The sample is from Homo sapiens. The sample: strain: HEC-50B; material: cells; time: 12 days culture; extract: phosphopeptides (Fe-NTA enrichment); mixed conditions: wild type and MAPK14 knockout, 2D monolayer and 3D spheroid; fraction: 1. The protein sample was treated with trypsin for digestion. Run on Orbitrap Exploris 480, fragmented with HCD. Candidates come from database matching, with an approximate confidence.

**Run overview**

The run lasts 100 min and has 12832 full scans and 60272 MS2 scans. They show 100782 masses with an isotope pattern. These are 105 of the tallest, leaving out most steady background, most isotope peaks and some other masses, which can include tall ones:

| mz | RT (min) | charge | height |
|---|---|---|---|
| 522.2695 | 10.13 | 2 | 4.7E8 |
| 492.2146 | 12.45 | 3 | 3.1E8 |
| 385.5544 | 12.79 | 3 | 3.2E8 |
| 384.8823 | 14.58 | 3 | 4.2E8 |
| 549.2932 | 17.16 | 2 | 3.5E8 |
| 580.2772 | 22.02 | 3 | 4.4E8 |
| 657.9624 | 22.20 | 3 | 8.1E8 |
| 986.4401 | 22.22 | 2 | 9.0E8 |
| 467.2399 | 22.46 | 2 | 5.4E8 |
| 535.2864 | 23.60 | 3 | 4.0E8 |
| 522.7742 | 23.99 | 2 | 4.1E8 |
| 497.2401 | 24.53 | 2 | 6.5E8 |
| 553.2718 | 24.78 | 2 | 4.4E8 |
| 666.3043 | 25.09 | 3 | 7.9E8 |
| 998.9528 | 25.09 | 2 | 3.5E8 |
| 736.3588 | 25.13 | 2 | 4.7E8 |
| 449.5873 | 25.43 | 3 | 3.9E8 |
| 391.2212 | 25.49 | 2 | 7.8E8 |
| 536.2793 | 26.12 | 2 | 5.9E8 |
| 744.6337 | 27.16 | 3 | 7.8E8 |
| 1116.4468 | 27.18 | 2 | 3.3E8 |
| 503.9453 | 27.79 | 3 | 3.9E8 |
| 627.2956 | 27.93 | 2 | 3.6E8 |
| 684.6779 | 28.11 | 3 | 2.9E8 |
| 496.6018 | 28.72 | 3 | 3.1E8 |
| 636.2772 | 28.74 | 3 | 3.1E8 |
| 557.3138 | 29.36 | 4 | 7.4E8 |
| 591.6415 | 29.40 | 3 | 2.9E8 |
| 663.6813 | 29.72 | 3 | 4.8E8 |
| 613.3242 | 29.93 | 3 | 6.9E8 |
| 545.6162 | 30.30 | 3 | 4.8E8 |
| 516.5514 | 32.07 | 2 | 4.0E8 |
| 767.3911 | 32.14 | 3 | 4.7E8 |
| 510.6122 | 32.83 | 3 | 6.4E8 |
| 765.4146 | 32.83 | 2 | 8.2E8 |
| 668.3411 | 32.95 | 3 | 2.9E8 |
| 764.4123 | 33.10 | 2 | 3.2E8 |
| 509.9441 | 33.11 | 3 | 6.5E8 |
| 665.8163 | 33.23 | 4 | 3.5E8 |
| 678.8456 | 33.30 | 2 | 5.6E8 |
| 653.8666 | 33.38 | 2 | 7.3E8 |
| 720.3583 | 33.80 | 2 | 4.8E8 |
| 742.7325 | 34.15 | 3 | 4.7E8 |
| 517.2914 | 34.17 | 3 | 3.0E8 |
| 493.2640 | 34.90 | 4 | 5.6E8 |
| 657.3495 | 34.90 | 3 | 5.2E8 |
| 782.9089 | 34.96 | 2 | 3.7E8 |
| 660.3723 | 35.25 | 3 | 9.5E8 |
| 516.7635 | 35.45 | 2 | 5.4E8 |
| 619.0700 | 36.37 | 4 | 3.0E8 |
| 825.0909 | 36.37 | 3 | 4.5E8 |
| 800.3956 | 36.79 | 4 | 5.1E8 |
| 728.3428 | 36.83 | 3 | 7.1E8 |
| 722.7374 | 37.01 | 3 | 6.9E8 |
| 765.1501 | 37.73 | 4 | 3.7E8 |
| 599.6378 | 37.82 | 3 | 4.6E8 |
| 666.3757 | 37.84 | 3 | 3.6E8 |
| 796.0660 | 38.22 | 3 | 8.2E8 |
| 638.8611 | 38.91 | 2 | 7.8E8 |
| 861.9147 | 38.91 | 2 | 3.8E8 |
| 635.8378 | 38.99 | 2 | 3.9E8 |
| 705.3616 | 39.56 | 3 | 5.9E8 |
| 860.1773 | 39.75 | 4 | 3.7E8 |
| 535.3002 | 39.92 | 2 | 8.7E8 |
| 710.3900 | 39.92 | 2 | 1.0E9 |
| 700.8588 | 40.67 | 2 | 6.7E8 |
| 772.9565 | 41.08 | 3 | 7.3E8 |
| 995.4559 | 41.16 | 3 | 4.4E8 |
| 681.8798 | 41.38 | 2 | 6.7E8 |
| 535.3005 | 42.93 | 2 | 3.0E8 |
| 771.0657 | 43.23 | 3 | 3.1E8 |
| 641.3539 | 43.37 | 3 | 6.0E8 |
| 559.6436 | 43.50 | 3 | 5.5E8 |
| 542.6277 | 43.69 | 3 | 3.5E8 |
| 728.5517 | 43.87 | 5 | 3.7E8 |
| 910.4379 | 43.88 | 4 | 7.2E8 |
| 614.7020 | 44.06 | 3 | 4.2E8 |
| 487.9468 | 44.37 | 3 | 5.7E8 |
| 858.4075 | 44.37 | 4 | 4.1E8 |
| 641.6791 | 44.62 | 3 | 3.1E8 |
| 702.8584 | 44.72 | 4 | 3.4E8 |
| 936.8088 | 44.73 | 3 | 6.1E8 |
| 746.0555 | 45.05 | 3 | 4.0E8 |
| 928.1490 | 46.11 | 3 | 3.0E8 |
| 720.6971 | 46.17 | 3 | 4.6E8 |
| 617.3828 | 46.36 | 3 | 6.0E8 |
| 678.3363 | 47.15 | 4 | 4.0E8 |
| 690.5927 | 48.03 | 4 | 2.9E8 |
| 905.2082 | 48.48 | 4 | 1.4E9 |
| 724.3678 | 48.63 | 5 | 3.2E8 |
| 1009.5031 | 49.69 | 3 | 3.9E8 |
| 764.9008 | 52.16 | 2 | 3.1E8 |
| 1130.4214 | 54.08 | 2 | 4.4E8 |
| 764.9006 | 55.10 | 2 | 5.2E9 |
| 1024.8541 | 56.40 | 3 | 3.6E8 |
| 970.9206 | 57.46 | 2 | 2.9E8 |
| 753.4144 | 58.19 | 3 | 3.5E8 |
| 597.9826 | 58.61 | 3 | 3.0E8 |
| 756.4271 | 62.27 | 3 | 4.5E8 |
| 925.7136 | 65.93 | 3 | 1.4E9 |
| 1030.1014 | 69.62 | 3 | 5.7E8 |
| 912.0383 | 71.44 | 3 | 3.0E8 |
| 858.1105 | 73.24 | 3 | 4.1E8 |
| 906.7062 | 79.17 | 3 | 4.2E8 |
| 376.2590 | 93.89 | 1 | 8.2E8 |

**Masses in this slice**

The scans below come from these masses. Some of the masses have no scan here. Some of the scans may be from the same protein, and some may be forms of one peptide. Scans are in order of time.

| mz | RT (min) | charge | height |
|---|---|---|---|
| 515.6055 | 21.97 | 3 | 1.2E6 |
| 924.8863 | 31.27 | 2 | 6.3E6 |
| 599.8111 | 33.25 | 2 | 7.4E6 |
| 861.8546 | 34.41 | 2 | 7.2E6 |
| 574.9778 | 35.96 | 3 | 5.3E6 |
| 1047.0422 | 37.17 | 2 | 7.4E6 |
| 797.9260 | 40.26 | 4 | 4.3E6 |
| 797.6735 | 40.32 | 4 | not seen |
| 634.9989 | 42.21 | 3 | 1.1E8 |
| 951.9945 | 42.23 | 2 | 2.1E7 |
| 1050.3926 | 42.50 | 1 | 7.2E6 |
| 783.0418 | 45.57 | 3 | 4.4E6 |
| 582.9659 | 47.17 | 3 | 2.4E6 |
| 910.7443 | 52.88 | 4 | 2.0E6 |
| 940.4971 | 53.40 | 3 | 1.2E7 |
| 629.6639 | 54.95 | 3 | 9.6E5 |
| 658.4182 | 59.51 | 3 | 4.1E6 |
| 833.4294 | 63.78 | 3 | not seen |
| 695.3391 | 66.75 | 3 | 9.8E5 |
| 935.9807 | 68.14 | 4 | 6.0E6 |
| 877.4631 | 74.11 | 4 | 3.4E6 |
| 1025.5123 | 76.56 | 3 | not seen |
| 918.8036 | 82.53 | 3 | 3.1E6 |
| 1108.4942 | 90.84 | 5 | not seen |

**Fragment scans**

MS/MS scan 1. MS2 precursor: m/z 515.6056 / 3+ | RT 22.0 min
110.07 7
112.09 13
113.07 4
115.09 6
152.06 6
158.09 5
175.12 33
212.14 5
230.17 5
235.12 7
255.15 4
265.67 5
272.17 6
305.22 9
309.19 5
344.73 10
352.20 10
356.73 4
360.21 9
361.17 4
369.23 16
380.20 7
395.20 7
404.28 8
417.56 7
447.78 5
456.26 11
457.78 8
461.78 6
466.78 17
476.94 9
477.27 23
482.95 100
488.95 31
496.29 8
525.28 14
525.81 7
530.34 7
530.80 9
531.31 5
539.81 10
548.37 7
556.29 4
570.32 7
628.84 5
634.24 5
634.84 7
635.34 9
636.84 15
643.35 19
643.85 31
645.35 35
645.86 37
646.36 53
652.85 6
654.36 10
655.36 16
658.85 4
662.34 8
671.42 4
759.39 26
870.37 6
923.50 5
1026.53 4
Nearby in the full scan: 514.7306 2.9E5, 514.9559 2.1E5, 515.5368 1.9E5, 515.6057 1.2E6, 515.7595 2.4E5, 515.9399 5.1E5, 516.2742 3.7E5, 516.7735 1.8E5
Fragment assignments: 175.12 (y1); 272.17 (y2); 369.23 (y3); 456.26 (y4); 404.28 (b1); 344.73 (b3 2+); 461.78 (b5 2+); 158.09 (y1-NH3); 255.15 (y2-NH3); 352.20 (y3-NH3); 525.28 (y5-H3PO4); 662.34 (y6-H3PO4); 759.39 (y7-H3PO4); 380.20 (y7-H3PO4 2+); 671.42 (b3-NH3); 496.29 (b6-H3PO4 2+); 539.81 (b7-H3PO4 2+); 482.95 (prec-H3PO4 3+); 110.07 (immonium H); 112.09 (immonium R-NH3); 305.22 (intact tag)
Likeliest peptide: [TMTpro]-VQRPHS[Phospho]SPPR
Confidence in the match: 0.95
Source protein: T-complex protein 11-like protein 1 (TCP11L1, Q9NUJ3)

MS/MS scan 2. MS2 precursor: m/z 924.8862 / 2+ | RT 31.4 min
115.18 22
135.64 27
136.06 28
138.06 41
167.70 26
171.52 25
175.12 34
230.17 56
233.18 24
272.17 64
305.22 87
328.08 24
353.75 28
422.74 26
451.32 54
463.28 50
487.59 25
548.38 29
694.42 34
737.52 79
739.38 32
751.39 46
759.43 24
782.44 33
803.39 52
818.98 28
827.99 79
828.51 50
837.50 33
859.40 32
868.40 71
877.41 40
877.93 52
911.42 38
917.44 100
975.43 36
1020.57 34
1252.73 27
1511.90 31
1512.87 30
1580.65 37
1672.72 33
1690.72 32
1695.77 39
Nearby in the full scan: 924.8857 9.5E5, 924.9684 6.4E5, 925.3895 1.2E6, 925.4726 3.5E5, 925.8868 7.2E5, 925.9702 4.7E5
Fragment assignments: no ion series assigned
Likeliest peptide: none found

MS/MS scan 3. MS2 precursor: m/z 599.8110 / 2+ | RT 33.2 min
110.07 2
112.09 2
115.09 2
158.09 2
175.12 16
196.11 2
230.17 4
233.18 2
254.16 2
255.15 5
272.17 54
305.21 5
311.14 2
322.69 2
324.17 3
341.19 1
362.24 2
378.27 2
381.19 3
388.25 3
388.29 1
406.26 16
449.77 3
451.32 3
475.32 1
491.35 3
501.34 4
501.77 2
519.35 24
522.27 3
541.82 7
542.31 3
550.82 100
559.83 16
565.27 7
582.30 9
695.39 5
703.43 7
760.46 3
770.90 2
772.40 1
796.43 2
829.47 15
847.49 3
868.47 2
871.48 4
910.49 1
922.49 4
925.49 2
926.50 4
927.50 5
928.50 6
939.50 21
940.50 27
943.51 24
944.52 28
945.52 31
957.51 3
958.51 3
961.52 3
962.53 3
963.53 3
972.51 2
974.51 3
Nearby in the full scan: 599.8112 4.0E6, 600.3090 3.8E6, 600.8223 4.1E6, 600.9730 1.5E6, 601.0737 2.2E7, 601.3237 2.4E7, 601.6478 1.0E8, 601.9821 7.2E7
Fragment assignments: 175.12 (y1); 272.17 (y2); 406.26 (b1); 519.35 (b2); 703.43 (b4); 760.46 (b5); 158.09 (y1-NH3); 254.16 (y2-H2O); 255.15 (y2-NH3); 341.19 (y3-H3PO4); 582.30 (y6-H3PO4); 695.39 (y7-H3PO4); 501.34 (b2-H2O); 829.47 (b6-H3PO4); 378.27 (a1); 491.35 (a2); 550.82 (prec-H3PO4 2+); 112.09 (immonium R-NH3); 305.21 (intact tag)
Likeliest peptide: [TMTpro]-TLPSGS[Phospho]PR
Confidence in the match: 0.99
Source protein: Unconventional myosin-IXb (MYO9B, Q13459)

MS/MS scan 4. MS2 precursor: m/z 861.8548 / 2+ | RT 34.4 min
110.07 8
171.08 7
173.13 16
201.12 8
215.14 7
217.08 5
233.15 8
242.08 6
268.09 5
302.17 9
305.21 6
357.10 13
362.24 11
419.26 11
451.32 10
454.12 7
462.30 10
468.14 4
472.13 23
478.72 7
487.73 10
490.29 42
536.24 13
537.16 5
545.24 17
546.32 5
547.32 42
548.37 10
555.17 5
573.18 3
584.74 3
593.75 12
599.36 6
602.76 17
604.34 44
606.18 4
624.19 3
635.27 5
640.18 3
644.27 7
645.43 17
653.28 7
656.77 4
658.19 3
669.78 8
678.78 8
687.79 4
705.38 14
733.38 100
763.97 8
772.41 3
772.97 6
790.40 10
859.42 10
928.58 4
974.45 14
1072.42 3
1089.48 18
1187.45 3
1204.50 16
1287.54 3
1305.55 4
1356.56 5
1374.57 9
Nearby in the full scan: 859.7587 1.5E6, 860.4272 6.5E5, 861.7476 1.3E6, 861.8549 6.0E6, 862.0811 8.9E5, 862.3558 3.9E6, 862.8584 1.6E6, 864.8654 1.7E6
Fragment assignments: 233.15 (y2); 362.24 (b1); 419.26 (b2); 490.29 (b3); 547.32 (b4); 604.34 (b5); 733.38 (b6); 790.40 (b7); 1072.42 (b9); 1187.45 (b10); 215.14 (y2-H2O); 302.17 (y3-H2O); 859.42 (b8-H3PO4); 974.45 (b9-H3PO4); 1089.48 (b10-H3PO4); 1204.50 (b11-H3PO4); 1305.55 (b12-H3PO4); 462.30 (a3); 705.38 (a6); 173.13 (internal-SL-CO); 201.12 (internal-SL); 217.08 (internal-DT); 305.21 (intact tag)
Likeliest peptide: [TMTpro]-GGAGGEGS[Phospho]DDDTSLT
Confidence in the match: 0.99
Source protein: START domain-containing protein 10 (STARD10, Q9Y365)

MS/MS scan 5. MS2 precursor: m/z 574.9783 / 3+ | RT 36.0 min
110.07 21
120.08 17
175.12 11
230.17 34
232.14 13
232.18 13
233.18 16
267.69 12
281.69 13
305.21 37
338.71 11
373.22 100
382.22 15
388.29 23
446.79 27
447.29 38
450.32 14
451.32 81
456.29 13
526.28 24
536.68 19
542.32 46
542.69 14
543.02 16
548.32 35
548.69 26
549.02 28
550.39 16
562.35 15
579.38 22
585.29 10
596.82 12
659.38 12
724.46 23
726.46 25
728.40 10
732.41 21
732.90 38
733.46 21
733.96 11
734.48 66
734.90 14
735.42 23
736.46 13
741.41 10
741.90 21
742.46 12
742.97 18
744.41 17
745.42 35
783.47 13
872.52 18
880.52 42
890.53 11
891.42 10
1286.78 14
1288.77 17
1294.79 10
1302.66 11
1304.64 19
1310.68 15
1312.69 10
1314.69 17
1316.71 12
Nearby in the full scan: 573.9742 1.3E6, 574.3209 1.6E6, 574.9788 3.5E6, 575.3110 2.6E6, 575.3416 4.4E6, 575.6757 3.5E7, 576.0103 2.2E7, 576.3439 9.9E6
Fragment assignments: 451.32 (y1); 579.38 (y2); 783.47 (y4); 880.52 (y5); 281.69 (b2 2+); 338.71 (b3 2+); 659.38 (b3-NH3); 373.22 (b4-H3PO4 2+); 542.32 (prec-H3PO4 3+); 120.08 (immonium F); 305.21 (intact tag)
Likeliest peptide: [TMTpro]-RTNS[Phospho]PGFQK[TMTpro]
Confidence in the match: 0.99
Source protein: RNA-binding protein 26 (RBM26, Q5T8P6)

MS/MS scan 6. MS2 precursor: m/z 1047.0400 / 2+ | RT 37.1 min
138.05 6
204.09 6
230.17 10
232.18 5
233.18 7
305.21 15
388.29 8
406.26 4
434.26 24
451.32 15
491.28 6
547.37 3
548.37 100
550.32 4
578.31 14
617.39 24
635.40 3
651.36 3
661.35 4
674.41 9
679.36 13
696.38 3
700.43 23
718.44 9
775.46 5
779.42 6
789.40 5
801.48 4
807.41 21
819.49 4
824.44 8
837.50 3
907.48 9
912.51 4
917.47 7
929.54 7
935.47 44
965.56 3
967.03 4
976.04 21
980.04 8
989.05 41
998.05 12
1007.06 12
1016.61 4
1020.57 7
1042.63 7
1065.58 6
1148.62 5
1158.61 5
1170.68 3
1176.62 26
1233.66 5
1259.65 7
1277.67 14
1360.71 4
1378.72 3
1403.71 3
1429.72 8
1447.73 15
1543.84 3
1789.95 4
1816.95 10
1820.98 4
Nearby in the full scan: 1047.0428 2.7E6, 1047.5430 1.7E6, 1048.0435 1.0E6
Fragment assignments: 451.32 (y1); 548.37 (y2); 917.47 (y5); 1158.61 (y7); 434.26 (b1); 491.28 (b2); 578.31 (b3); 679.36 (b4); 807.41 (b5); 935.47 (b6); 1176.62 (b8); 1277.67 (b9); 1378.72 (b10); 617.39 (y3-H3PO4); 718.44 (y4-H3PO4); 819.49 (y5-H3PO4); 661.35 (b4-H2O); 789.40 (b5-H2O); 1259.65 (b9-H2O); 1360.71 (b10-H2O); 1447.73 (b11-H3PO4); 406.26 (a1); 550.32 (a3); 651.36 (a4); 779.42 (a5); 907.48 (a6); 1148.62 (a8); 998.05 (prec-H3PO4 2+); 305.21 (intact tag)
Likeliest peptide: [TMTpro]-EGSTQQLQTTS[Phospho]PK[TMTpro]
Confidence in the match: 0.95
Source protein: RNA-binding protein 26 (RBM26, Q5T8P6)

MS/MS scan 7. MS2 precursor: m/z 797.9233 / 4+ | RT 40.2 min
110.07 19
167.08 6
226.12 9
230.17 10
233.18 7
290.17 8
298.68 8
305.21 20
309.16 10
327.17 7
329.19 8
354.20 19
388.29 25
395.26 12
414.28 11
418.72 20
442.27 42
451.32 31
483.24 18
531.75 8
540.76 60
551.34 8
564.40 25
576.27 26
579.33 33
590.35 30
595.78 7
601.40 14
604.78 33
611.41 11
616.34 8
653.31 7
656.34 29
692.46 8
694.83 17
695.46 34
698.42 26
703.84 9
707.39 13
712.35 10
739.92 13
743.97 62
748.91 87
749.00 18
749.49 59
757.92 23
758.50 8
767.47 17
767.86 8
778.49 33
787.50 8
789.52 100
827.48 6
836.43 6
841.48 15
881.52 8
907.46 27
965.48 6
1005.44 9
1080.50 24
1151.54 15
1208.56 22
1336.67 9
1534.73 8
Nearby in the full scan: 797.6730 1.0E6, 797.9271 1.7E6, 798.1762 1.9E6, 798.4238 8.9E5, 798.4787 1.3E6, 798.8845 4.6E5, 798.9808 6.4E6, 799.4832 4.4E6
Fragment assignments: 451.32 (y1); 564.40 (y2); 692.46 (y3); 789.52 (y4); 395.26 (y4 2+); 611.41 (y5 2+); 695.46 (y7 2+); 827.48 (y9 2+); 442.27 (b1); 579.33 (b2); 290.17 (b2 2+); 707.39 (b3); 354.20 (b3 2+); 836.43 (b4); 418.72 (b4 2+); 965.48 (b5); 483.24 (b5 2+); 1080.50 (b6); 540.76 (b6 2+); 1151.54 (b7); 576.27 (b7 2+); 1208.56 (b8); 604.78 (b8 2+); 653.31 (b9 2+); 703.84 (b10 2+); 1534.73 (b11); 767.86 (b11 2+); 778.49 (y9-H3PO4 2+); 531.75 (b6-H2O 2+); 595.78 (b8-H2O 2+); 694.83 (b10-H2O 2+); 414.28 (a1); 551.34 (a2); 226.12 (internal-QP); 309.16 (internal-PTQ-H2O); 327.17 (internal-PTQ); 601.40 (internal-PAK[TMTpro]); 110.07 (immonium H); 305.21 (intact tag)
Likeliest peptide: [TMTpro]-HHQEEDAGPTQPS[Phospho]PAK[TMTpro]PQLK[TMTpro] selected as M+1
Confidence in the match: 0.99
Source protein: INO80 complex subunit B (INO80B, Q9C086)

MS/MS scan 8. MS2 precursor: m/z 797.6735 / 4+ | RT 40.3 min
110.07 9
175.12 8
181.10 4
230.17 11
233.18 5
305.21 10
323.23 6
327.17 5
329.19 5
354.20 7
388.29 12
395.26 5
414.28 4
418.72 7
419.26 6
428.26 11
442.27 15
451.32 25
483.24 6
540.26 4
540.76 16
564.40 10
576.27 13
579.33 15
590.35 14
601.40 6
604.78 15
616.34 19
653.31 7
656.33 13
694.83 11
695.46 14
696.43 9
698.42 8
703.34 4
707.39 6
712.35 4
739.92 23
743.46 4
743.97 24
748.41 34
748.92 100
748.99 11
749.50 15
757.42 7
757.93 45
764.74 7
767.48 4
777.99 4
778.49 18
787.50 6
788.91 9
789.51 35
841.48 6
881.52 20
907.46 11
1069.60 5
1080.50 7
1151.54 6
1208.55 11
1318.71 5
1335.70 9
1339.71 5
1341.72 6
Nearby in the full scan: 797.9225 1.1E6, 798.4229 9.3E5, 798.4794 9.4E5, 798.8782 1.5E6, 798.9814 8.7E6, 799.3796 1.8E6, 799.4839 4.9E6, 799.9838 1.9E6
Fragment assignments: 451.32 (y1); 564.40 (y2); 789.51 (y4); 395.26 (y4 2+); 695.46 (y7 2+); 442.27 (b1); 579.33 (b2); 707.39 (b3); 354.20 (b3 2+); 418.72 (b4 2+); 483.24 (b5 2+); 1080.50 (b6); 540.76 (b6 2+); 1151.54 (b7); 576.27 (b7 2+); 1208.55 (b8); 604.78 (b8 2+); 653.31 (b9 2+); 778.49 (y9-H3PO4 2+); 694.83 (b10-H2O 2+); 414.28 (a1); 327.17 (internal-PTQ); 601.40 (internal-PAK[TMTpro]); 110.07 (immonium H); 305.21 (intact tag)
Likeliest peptide: [TMTpro]-HHQEEDAGPTQPS[Phospho]PAK[TMTpro]PQLK[TMTpro]
Confidence in the match: 0.65
Other contenders: [TMTpro]-HHQEEDAGPT[Phospho]QPSPAK[TMTpro]PQLK[TMTpro] [0.35]
The doubt is over which residue is modified.
Source protein: INO80 complex subunit B (INO80B, Q9C086)

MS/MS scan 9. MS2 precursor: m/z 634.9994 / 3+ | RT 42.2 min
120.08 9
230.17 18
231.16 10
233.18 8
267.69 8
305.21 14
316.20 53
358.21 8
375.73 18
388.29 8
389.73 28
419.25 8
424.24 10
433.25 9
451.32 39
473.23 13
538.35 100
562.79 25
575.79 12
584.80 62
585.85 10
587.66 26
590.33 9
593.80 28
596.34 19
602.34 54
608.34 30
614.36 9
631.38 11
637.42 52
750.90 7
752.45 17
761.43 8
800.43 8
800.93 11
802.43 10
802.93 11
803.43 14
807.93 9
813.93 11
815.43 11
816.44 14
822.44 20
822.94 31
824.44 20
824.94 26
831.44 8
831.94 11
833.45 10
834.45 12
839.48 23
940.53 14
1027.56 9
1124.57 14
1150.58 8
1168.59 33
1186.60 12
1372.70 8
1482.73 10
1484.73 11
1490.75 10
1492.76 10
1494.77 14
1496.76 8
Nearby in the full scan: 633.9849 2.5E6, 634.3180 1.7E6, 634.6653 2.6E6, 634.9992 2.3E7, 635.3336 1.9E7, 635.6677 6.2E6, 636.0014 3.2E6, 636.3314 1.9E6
Fragment assignments: 451.32 (y1); 538.35 (y2); 637.42 (y3); 752.45 (y4); 839.48 (y5); 940.53 (y6); 1027.56 (y7); 231.16 (b1 2+); 631.38 (b3-H3PO4); 316.20 (b3-H3PO4 2+); 389.73 (b4-H3PO4 2+); 433.25 (b5-H3PO4 2+); 473.23 (b5-H2O 2+); 1168.59 (b8-H3PO4); 584.80 (b8-H3PO4 2+); 602.34 (prec-H3PO4 3+); 120.08 (immonium F); 305.21 (intact tag)
Likeliest peptide: [TMTpro]-RTS[Phospho]FSTSDVSK[TMTpro]
Confidence in the match: 0.90
Other contenders: [TMTpro]-RT[Phospho]SFSTSDVSK[TMTpro] [0.10]
The doubt is over which residue is modified.
Source protein: Unconventional myosin-IXb (MYO9B, Q13459)

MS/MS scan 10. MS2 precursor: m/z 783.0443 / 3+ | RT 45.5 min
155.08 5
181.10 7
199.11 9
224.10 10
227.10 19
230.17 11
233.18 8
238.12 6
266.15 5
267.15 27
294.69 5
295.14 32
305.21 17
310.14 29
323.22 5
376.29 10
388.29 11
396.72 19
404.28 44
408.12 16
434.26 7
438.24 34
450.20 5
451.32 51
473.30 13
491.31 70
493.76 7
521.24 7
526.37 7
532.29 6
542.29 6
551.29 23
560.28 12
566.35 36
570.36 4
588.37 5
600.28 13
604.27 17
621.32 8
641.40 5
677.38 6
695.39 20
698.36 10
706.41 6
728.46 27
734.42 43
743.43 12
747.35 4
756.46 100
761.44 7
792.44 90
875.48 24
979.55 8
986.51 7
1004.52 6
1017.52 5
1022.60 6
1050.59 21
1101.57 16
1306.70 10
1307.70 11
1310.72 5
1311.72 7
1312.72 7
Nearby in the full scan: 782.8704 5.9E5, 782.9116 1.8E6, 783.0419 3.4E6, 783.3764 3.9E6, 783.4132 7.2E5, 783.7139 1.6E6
Fragment assignments: 451.32 (y1); 566.35 (y2); 695.39 (y3); 792.44 (y4); 396.72 (y4 2+); 600.28 (y7 2+); 404.28 (b1); 491.31 (b2); 588.37 (b3); 756.46 (b5); 677.38 (y3-H2O); 875.48 (y5-H3PO4); 438.24 (y5-H3PO4 2+); 1004.52 (y6-H3PO4); 1101.57 (y7-H3PO4); 551.29 (y7-H3PO4 2+); 747.35 (y11-H3PO4 2+); 473.30 (b2-H2O); 570.36 (b3-H2O); 979.55 (b8-H3PO4); 1050.59 (b9-H3PO4); 376.29 (a1); 728.46 (a5); 155.08 (internal-PG); 199.11 (internal-PE-CO); 227.10 (internal-PE); 266.15 (internal-PPA); 408.12 (internal-PET[Phospho]); 305.21 (intact tag)
Likeliest peptide: [TMTpro]-VSPPAPGS[Phospho]APET[Phospho]PEDK[TMTpro]
Confidence in the match: 0.99
Source protein: Unconventional myosin-IXb (MYO9B, Q13459)

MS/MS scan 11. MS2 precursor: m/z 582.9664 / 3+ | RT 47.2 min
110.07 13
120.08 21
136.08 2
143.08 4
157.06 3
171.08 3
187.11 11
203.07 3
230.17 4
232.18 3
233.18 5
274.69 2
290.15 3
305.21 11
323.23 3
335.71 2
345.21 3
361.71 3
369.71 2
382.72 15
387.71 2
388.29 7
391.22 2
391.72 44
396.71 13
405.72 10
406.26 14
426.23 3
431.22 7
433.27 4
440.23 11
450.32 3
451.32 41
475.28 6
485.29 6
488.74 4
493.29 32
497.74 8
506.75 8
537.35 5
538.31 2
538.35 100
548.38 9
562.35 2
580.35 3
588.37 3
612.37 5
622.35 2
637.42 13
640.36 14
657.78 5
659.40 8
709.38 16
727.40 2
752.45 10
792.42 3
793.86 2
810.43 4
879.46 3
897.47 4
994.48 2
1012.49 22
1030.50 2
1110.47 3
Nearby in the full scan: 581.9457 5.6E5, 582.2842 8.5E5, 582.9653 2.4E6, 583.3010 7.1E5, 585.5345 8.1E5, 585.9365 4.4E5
Relative to scan 9, this peptide measures about 156.10 Da lighter. Recurring here: that scan's y1, y2, y3 and y4.
Fragment assignments: 451.32 (y1); 538.35 (y2); 637.42 (y3); 752.45 (y4); 406.26 (b1); 493.29 (b2); 640.36 (b3); 727.40 (b4); 1110.47 (b7); 475.28 (b2-H2O); 622.35 (b3-H2O); 709.38 (b4-H2O); 810.43 (b5-H3PO4); 897.47 (b6-H3PO4); 1012.49 (b7-H3PO4); 612.37 (a3); 187.11 (internal-VS); 203.07 (internal-SD); 120.08 (immonium F); 305.21 (intact tag)
Likeliest peptide: [TMTpro]-TSFST[Phospho]SDVSK[TMTpro]
Confidence in the match: 0.60
Other contenders: [TMTpro]-TSFS[Phospho]TSDVSK[TMTpro] [0.25]; [TMTpro]-TSFSTS[Phospho]DVSK[TMTpro] [0.10]
The doubt is over which residue is modified.
Source protein: Unconventional myosin-IXb (MYO9B, Q13459)

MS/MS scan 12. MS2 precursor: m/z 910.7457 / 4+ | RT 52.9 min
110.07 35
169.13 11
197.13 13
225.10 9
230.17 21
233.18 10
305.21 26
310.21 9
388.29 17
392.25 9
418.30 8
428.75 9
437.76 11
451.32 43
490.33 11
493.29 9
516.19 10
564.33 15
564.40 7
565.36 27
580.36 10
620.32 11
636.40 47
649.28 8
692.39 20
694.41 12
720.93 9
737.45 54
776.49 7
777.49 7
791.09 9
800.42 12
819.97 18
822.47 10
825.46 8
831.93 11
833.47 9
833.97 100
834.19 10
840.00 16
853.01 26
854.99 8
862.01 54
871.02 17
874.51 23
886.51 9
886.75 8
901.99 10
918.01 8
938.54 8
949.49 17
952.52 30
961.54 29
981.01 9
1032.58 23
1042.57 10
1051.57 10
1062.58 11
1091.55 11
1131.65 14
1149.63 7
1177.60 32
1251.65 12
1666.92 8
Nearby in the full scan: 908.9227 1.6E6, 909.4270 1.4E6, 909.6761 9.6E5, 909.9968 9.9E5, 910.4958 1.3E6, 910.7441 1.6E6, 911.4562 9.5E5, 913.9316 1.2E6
Fragment assignments: 451.32 (y1); 565.36 (y2); 636.40 (y3); 737.45 (y4); 874.51 (y5); 437.76 (y5 2+); 961.54 (y6); 1032.58 (y7); 1131.65 (y8); 720.93 (y11 2+); 392.25 (b1); 493.29 (b2); 564.33 (b3); 692.39 (b4); 949.49 (b6); 1062.58 (b7); 1177.60 (b8); 1666.92 (b10); 833.97 (b10 2+); 918.01 (b12 2+); 428.75 (y5-H2O 2+); 938.54 (y16-H3PO4 2+); 825.46 (b10-NH3 2+); 952.52 (b13-H3PO4 2+); 1051.57 (b15-H3PO4 2+); 1091.55 (b15-H2O 2+); 1149.63 (b17-H3PO4 2+); 169.13 (internal-PV-CO); 197.13 (internal-PV); 225.10 (internal-SH); 310.21 (internal-PVI); 490.33 (internal-GK[TMTpro]); 110.07 (immonium H); 305.21 (intact tag)
Likeliest peptide: [TMTpro]-STAQQELDGK[TMTpro]PAS[Phospho]PTPVIVASHTANK[TMTpro]
Confidence in the match: 0.98
Source protein: Coatomer subunit beta' (COPB2, P35606)

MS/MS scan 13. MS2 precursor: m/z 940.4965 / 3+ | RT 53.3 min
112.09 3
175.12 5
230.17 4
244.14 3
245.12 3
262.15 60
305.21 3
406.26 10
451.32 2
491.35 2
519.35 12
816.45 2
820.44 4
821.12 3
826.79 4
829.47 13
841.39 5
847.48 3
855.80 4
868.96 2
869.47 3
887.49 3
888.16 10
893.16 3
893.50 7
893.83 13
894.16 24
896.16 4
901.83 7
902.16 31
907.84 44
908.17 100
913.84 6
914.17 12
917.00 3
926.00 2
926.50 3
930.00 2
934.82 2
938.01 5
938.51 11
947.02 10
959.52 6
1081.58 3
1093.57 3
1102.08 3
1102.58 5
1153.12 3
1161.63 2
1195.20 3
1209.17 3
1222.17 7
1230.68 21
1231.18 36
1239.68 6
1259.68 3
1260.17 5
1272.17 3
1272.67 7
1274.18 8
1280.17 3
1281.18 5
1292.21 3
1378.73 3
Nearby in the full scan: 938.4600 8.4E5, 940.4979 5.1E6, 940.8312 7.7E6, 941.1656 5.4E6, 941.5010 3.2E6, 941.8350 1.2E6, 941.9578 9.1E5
Relative to scan 3, this peptide measures about 1620.86 Da heavier. Shared peaks include that scan's b1, b2 and y1.
Fragment assignments: 175.12 (y1); 262.15 (y2); 959.52 (y9); 820.44 (y15 2+); 947.02 (y17 2+); 406.26 (b1); 519.35 (b2); 244.14 (y2-H2O); 245.12 (y2-NH3); 938.01 (y17-H2O 2+); 938.51 (y17-NH3 2+); 1102.08 (y21-H3PO4 2+); 829.47 (b6-H3PO4); 1230.68 (b21-H3PO4 2+); 491.35 (a2); 907.84 (prec-H3PO4 3+); 934.82 (prec-NH3 3+); 112.09 (immonium R-NH3); 305.21 (intact tag); 908.17 (prec-H3PO4 3+ isotope); 1102.58 (y21-H3PO4 2+ isotope); 1231.18 (b21-H3PO4 2+ isotope)
Likeliest peptide: [TMTpro]-TLPSGS[Phospho]PRPGQLERPTSLALDSR
Confidence in the match: 0.75
Other contenders: [TMTpro]-TLPS[Phospho]GSPRPGQLERPTSLALDSR [0.10]
The doubt is over which residue is modified.
Source protein: Unconventional myosin-IXb (MYO9B, Q13459)

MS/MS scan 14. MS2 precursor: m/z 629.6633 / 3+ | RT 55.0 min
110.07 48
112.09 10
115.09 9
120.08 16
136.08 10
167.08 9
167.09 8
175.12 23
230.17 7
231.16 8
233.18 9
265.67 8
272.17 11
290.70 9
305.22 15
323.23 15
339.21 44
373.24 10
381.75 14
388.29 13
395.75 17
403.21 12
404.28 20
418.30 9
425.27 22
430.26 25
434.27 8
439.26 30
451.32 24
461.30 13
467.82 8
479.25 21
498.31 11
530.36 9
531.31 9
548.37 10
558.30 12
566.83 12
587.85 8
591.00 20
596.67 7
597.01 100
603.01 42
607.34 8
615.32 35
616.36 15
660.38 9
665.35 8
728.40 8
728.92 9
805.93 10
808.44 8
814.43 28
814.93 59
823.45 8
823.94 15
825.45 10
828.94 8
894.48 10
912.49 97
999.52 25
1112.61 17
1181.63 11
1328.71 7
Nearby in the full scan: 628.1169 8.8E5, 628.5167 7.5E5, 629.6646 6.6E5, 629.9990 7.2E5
Fragment assignments: 175.12 (y1); 558.30 (y5); 615.32 (y6); 728.40 (y7); 912.49 (y9); 999.52 (y10); 1112.61 (y11); 231.16 (b1 2+); 665.35 (b9 2+); 894.48 (y9-H2O); 1181.63 (y12-H3PO4); 1328.71 (y13-H3PO4); 339.21 (b3-H3PO4 2+); 395.75 (b4-H3PO4 2+); 439.26 (b5-H3PO4 2+); 479.25 (b5-H2O 2+); 531.31 (b7-H3PO4 2+); 587.85 (b8-H3PO4 2+); 616.36 (b9-H3PO4 2+); 728.92 (b11-H3PO4 2+); 597.01 (prec-H3PO4 3+); 112.09 (immonium R-NH3); 120.08 (immonium F); 305.22 (intact tag)
Likeliest peptide: [TMTpro]-RFS[Phospho]LSPSLGPQASR
Confidence in the match: 0.99
Source protein: Protein FAM53C (FAM53C, Q9NYF3)

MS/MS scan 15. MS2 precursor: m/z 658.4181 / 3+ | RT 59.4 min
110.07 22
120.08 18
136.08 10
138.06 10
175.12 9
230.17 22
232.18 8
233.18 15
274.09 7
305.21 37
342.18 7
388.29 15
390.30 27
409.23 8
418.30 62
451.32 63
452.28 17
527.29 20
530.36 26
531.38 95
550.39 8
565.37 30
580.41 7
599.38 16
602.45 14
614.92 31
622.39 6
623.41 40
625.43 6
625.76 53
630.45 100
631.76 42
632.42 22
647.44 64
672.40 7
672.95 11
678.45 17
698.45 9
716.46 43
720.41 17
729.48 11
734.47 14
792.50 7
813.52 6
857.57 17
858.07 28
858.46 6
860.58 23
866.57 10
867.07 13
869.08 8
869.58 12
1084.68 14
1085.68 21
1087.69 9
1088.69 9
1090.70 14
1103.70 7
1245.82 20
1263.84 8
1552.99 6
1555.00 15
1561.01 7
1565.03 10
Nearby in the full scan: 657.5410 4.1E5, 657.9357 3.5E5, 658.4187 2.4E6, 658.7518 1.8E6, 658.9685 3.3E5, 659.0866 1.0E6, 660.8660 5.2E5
Fragment assignments: 451.32 (y1); 550.39 (y2); 647.44 (y3); 672.40 (y6 2+); 418.30 (b1); 531.38 (b2); 630.45 (b3); 580.41 (b5 2+); 716.46 (y4-H3PO4); 1245.82 (y6-H3PO4); 623.41 (y6-H3PO4 2+); 672.95 (y7-H3PO4 2+); 729.48 (y8-H3PO4 2+); 614.92 (b6-H3PO4 2+); 390.30 (a1); 602.45 (a3); 625.76 (prec-H3PO4 3+); 530.36 (internal-PK[TMTpro]); 305.21 (intact tag)
Likeliest peptide: [TMTpro]-ILVPK[TMTpro]S[Phospho]PVK[TMTpro]
Confidence in the match: 0.99
Source protein: Chromodomain Y-like protein (CDYL, Q9Y232)

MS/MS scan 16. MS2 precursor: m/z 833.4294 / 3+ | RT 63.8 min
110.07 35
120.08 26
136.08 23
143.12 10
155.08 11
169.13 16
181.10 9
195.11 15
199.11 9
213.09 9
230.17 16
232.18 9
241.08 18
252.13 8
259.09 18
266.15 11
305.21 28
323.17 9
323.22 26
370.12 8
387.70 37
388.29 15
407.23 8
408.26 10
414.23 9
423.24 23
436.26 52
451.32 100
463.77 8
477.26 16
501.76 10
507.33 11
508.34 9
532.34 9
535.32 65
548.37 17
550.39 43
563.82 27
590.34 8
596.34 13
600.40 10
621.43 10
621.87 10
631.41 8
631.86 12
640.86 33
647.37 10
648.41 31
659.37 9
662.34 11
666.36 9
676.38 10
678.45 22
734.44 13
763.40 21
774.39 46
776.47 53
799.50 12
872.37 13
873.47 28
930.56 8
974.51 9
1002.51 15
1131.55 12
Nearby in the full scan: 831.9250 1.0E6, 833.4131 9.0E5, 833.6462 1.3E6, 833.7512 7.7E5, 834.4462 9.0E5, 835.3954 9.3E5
Fragment assignments: no ion series assigned
Likeliest peptide: no reliable match

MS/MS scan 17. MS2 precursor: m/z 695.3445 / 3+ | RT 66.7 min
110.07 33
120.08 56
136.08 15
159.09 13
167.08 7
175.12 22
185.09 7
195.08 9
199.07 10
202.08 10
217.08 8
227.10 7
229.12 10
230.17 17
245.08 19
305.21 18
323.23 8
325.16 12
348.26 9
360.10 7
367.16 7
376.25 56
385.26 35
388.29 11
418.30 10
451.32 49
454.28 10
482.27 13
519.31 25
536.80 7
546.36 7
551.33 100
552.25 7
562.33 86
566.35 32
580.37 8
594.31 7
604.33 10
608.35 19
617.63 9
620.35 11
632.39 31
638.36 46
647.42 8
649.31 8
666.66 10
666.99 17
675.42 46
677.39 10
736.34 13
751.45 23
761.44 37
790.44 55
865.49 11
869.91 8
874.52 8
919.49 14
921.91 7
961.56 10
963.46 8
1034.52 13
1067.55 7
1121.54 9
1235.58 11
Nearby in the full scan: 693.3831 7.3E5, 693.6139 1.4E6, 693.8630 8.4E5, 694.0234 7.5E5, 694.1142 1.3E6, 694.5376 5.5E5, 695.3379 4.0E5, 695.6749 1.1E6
Fragment assignments: 175.12 (y1); 385.26 (y3); 552.25 (y4); 649.31 (y5); 325.16 (y5 2+); 736.34 (y6); 963.46 (y8); 376.25 (b1); 562.33 (b2); 675.42 (b3); 790.44 (b4); 919.49 (b5); 1034.52 (b6); 1121.54 (b7); 1235.58 (b8); 454.28 (y4-H3PO4); 551.33 (y5-H3PO4); 638.36 (y6-H3PO4); 751.45 (y7-H3PO4); 865.49 (y8-H3PO4); 1067.55 (y10-H3PO4); 348.26 (a1); 647.42 (a3); 167.08 (internal-SP-H2O); 185.09 (internal-SP); 202.08 (internal-SN); 217.08 (internal-DE-CO); 229.12 (internal-LD); 245.08 (internal-DE); 360.10 (internal-DED); 159.09 (immonium W); 305.21 (intact tag)
Likeliest peptide: [TMTpro]-AWLDEDSNLSPS[Phospho]PLR
Confidence in the match: 0.90
Source protein: INO80 complex subunit B (INO80B, Q9C086)

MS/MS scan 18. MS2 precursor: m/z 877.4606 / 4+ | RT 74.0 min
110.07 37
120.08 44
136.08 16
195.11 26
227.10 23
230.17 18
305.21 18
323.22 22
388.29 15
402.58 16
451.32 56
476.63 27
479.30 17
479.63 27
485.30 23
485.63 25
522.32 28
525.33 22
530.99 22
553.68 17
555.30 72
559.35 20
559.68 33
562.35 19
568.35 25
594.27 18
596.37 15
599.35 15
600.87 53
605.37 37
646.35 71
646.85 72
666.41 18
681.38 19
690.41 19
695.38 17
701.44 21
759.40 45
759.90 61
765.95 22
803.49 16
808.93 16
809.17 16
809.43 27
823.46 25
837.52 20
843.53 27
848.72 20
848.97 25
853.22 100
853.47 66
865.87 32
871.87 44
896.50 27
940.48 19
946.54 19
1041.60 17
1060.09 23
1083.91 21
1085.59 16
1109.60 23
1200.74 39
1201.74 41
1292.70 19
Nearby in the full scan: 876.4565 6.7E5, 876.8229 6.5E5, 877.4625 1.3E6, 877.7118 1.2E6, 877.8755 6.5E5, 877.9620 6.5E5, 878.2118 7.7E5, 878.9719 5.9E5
Fragment assignments: 451.32 (y1); 1200.74 (y8); 600.87 (y8 2+); 896.50 (y13 2+); 1109.60 (b7); 555.30 (b7 2+); 646.35 (b9-H3PO4 2+); 759.40 (b11-H3PO4 2+); 808.93 (b12-H3PO4 2+); 120.08 (immonium F); 305.21 (intact tag); 646.85 (b9-H3PO4 2+ isotope); 759.90 (b11-H3PO4 2+ isotope); 809.43 (b12-H3PO4 2+ isotope); 1201.74 (y8 isotope)
Likeliest peptide: [TMTpro]-RVTFGEDLS[Phospho]PEVFDESLPANTPLRK[TMTpro] selected as M+1
Confidence in the match: 0.90
Source protein: Cell division cycle-associated protein 2 (CDCA2, Q69YH5)

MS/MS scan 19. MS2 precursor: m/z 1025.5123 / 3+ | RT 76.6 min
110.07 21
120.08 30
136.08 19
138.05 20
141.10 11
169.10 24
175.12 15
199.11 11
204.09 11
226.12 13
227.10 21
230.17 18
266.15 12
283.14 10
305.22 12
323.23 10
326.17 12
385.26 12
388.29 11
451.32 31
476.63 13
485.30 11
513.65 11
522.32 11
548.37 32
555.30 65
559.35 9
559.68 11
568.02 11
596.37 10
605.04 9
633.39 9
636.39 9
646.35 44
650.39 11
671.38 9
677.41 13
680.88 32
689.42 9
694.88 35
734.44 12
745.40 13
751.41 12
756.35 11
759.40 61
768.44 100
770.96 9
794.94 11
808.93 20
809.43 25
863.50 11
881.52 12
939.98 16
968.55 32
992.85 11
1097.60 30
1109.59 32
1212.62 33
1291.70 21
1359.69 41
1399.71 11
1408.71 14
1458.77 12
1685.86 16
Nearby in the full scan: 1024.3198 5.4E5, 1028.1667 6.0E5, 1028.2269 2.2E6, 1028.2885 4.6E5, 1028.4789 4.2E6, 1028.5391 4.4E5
Fragment assignments: 175.12 (y1); 385.26 (y3); 671.38 (y6); 768.44 (y7); 881.52 (y8); 968.55 (y9); 1097.60 (y10); 1212.62 (y11); 1359.69 (y12); 1458.77 (y13); 1109.59 (b7); 555.30 (b7 2+); 751.41 (y7-NH3); 863.50 (y8-H2O); 1291.70 (b9-H3PO4); 646.35 (b9-H3PO4 2+); 694.88 (b10-H3PO4 2+); 759.40 (b11-H3PO4 2+); 808.93 (b12-H3PO4 2+); 939.98 (b14-H3PO4 2+); 141.10 (internal-PA-CO); 169.10 (internal-PA); 199.11 (internal-TP); 227.10 (internal-PE); 283.14 (internal-PAN); 326.17 (internal-PEV); 120.08 (immonium F); 305.22 (intact tag); 809.43 (b12-H3PO4 2+ isotope)
Likeliest peptide: [TMTpro]-RVTFGEDLS[Phospho]PEVFDESLPANTPLR selected as M+1
Confidence in the match: 0.99
Source protein: Cell division cycle-associated protein 2 (CDCA2, Q69YH5)

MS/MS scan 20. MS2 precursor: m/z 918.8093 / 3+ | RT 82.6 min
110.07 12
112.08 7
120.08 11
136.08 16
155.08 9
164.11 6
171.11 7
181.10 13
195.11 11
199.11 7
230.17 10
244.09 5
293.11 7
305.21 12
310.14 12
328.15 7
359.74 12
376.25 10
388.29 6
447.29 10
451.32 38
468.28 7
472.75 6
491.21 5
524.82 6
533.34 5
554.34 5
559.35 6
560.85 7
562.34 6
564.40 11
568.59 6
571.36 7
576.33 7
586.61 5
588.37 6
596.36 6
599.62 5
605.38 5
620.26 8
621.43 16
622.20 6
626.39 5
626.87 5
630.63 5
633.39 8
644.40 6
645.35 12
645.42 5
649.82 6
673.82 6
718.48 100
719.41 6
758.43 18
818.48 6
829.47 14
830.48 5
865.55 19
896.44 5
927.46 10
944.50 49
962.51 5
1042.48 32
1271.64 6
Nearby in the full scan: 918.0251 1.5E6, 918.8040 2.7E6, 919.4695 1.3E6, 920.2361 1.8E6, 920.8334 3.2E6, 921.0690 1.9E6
Fragment assignments: 451.32 (y1); 564.40 (y2); 621.43 (y3); 718.48 (y4); 359.74 (y4 2+); 865.55 (y5); 376.25 (b1); 447.29 (b2); 576.33 (b3); 927.46 (b6); 1042.48 (b7); 645.35 (b4-H3PO4); 758.43 (b5-H3PO4); 944.50 (b7-H3PO4); 1271.64 (b10-H3PO4); 155.08 (internal-PG); 171.11 (internal-GL); 181.10 (internal-PT-H2O); 199.11 (internal-PT); 244.09 (internal-EN); 293.11 (internal-EY); 310.14 (internal-PTE-H2O); 328.15 (internal-PTE); 491.21 (internal-PTEY); 620.26 (internal-PTEYE); 120.08 (immonium F); 136.08 (immonium Y); 305.21 (intact tag)
Likeliest peptide: [TMTpro]-AAES[Phospho]LADPTEYENLFPGLK[TMTpro] selected as M+1
Confidence in the match: 0.95
Source protein: Coatomer subunit beta' (COPB2, P35606)

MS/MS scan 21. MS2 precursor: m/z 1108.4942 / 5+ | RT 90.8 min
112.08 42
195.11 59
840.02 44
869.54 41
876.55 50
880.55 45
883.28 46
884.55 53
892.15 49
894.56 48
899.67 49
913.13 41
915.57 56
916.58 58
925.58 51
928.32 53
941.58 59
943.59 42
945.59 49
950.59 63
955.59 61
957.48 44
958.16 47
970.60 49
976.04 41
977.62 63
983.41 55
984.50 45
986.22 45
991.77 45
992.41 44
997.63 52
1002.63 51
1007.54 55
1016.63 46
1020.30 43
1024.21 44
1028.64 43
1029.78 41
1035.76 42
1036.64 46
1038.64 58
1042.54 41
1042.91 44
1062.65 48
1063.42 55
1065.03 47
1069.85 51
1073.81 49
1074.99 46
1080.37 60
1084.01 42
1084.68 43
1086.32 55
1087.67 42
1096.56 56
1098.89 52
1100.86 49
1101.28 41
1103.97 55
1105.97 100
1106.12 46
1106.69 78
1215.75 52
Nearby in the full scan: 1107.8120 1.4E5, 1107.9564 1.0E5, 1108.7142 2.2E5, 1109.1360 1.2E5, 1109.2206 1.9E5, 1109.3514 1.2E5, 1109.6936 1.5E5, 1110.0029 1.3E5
Fragment assignments: no ion series assigned
Likeliest peptide: no reliable match

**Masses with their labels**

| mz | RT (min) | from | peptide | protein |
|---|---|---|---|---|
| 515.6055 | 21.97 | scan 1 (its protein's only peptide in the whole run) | [TMTpro]-VQRPHS[Phospho]SPPR | TCP11L1 (rests on one peptide) |
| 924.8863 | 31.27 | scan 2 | unassigned | - |
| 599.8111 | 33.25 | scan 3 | [TMTpro]-TLPSGS[Phospho]PR | MYO9B |
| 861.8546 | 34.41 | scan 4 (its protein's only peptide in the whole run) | [TMTpro]-GGAGGEGS[Phospho]DDDTSLT | STARD10 (rests on one peptide) |
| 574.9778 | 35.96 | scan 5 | [TMTpro]-RTNS[Phospho]PGFQK[TMTpro] | RBM26 |
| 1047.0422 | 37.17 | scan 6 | [TMTpro]-EGSTQQLQTTS[Phospho]PK[TMTpro] | RBM26 |
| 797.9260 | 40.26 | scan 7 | [TMTpro]-HHQEEDAGPTQPS[Phospho]PAK[TMTpro]PQLK[TMTpro] selected as M+1 | INO80B |
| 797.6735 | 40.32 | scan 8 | [TMTpro]-HHQEEDAGPTQPS[Phospho]PAK[TMTpro]PQLK[TMTpro] (site uncertain) | INO80B |
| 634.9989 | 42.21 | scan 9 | [TMTpro]-RTS[Phospho]FSTSDVSK[TMTpro] (site uncertain) | MYO9B |
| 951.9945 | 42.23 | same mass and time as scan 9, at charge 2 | [TMTpro]-RTS[Phospho]FSTSDVSK[TMTpro] (site uncertain) | MYO9B |
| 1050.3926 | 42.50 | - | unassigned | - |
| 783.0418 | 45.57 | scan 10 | [TMTpro]-VSPPAPGS[Phospho]APET[Phospho]PEDK[TMTpro] | MYO9B |
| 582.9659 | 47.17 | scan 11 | [TMTpro]-TSFST[Phospho]SDVSK[TMTpro] (site uncertain) | MYO9B |
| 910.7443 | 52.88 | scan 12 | [TMTpro]-STAQQELDGK[TMTpro]PAS[Phospho]PTPVIVASHTANK[TMTpro] | COPB2 |
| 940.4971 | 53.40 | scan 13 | [TMTpro]-TLPSGS[Phospho]PRPGQLERPTSLALDSR (site uncertain) | MYO9B |
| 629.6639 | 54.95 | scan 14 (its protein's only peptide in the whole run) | [TMTpro]-RFS[Phospho]LSPSLGPQASR | FAM53C (rests on one peptide) |
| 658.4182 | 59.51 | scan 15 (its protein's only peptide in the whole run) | [TMTpro]-ILVPK[TMTpro]S[Phospho]PVK[TMTpro] | CDYL (rests on one peptide) |
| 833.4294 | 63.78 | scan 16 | unassigned | - |
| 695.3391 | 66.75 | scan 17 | [TMTpro]-AWLDEDSNLSPS[Phospho]PLR | INO80B |
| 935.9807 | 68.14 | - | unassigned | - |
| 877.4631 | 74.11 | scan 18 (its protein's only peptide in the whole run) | [TMTpro]-RVTFGEDLS[Phospho]PEVFDESLPANTPLRK[TMTpro] selected as M+1 | CDCA2 (rests on one peptide) |
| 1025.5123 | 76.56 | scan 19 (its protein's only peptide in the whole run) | [TMTpro]-RVTFGEDLS[Phospho]PEVFDESLPANTPLR selected as M+1 | CDCA2 (rests on one peptide) |
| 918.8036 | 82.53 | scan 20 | [TMTpro]-AAES[Phospho]LADPTEYENLFPGLK[TMTpro] selected as M+1 | COPB2 |
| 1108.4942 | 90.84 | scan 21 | unassigned | - |

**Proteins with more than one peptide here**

- Scans 3, 9, 10, 11 and 13: 5 peptides of Unconventional myosin-IXb (MYO9B, Q13459). These scans cover residues 1237-1275 and 1352-1362 of its 2157 residues.
- Scans 5 and 6: 2 peptides of RNA-binding protein 26 (RBM26, Q5T8P6). These scans cover residues 515-523 and 606-618 of its 1007 residues.
- Scans 7, 8 and 17: 2 peptides of INO80 complex subunit B (INO80B, Q9C086). These scans cover residues 51-70 and 121-135 of its 356 residues.
- Scans 12 and 20: 2 peptides of Coatomer subunit beta' (COPB2, P35606). These scans cover residues 784-802 and 847-872 of its 906 residues.
- Scans 18 and 19: 2 peptides of Cell division cycle-associated protein 2 (CDCA2, Q69YH5). These scans cover residues 392-416 of its 1023 residues.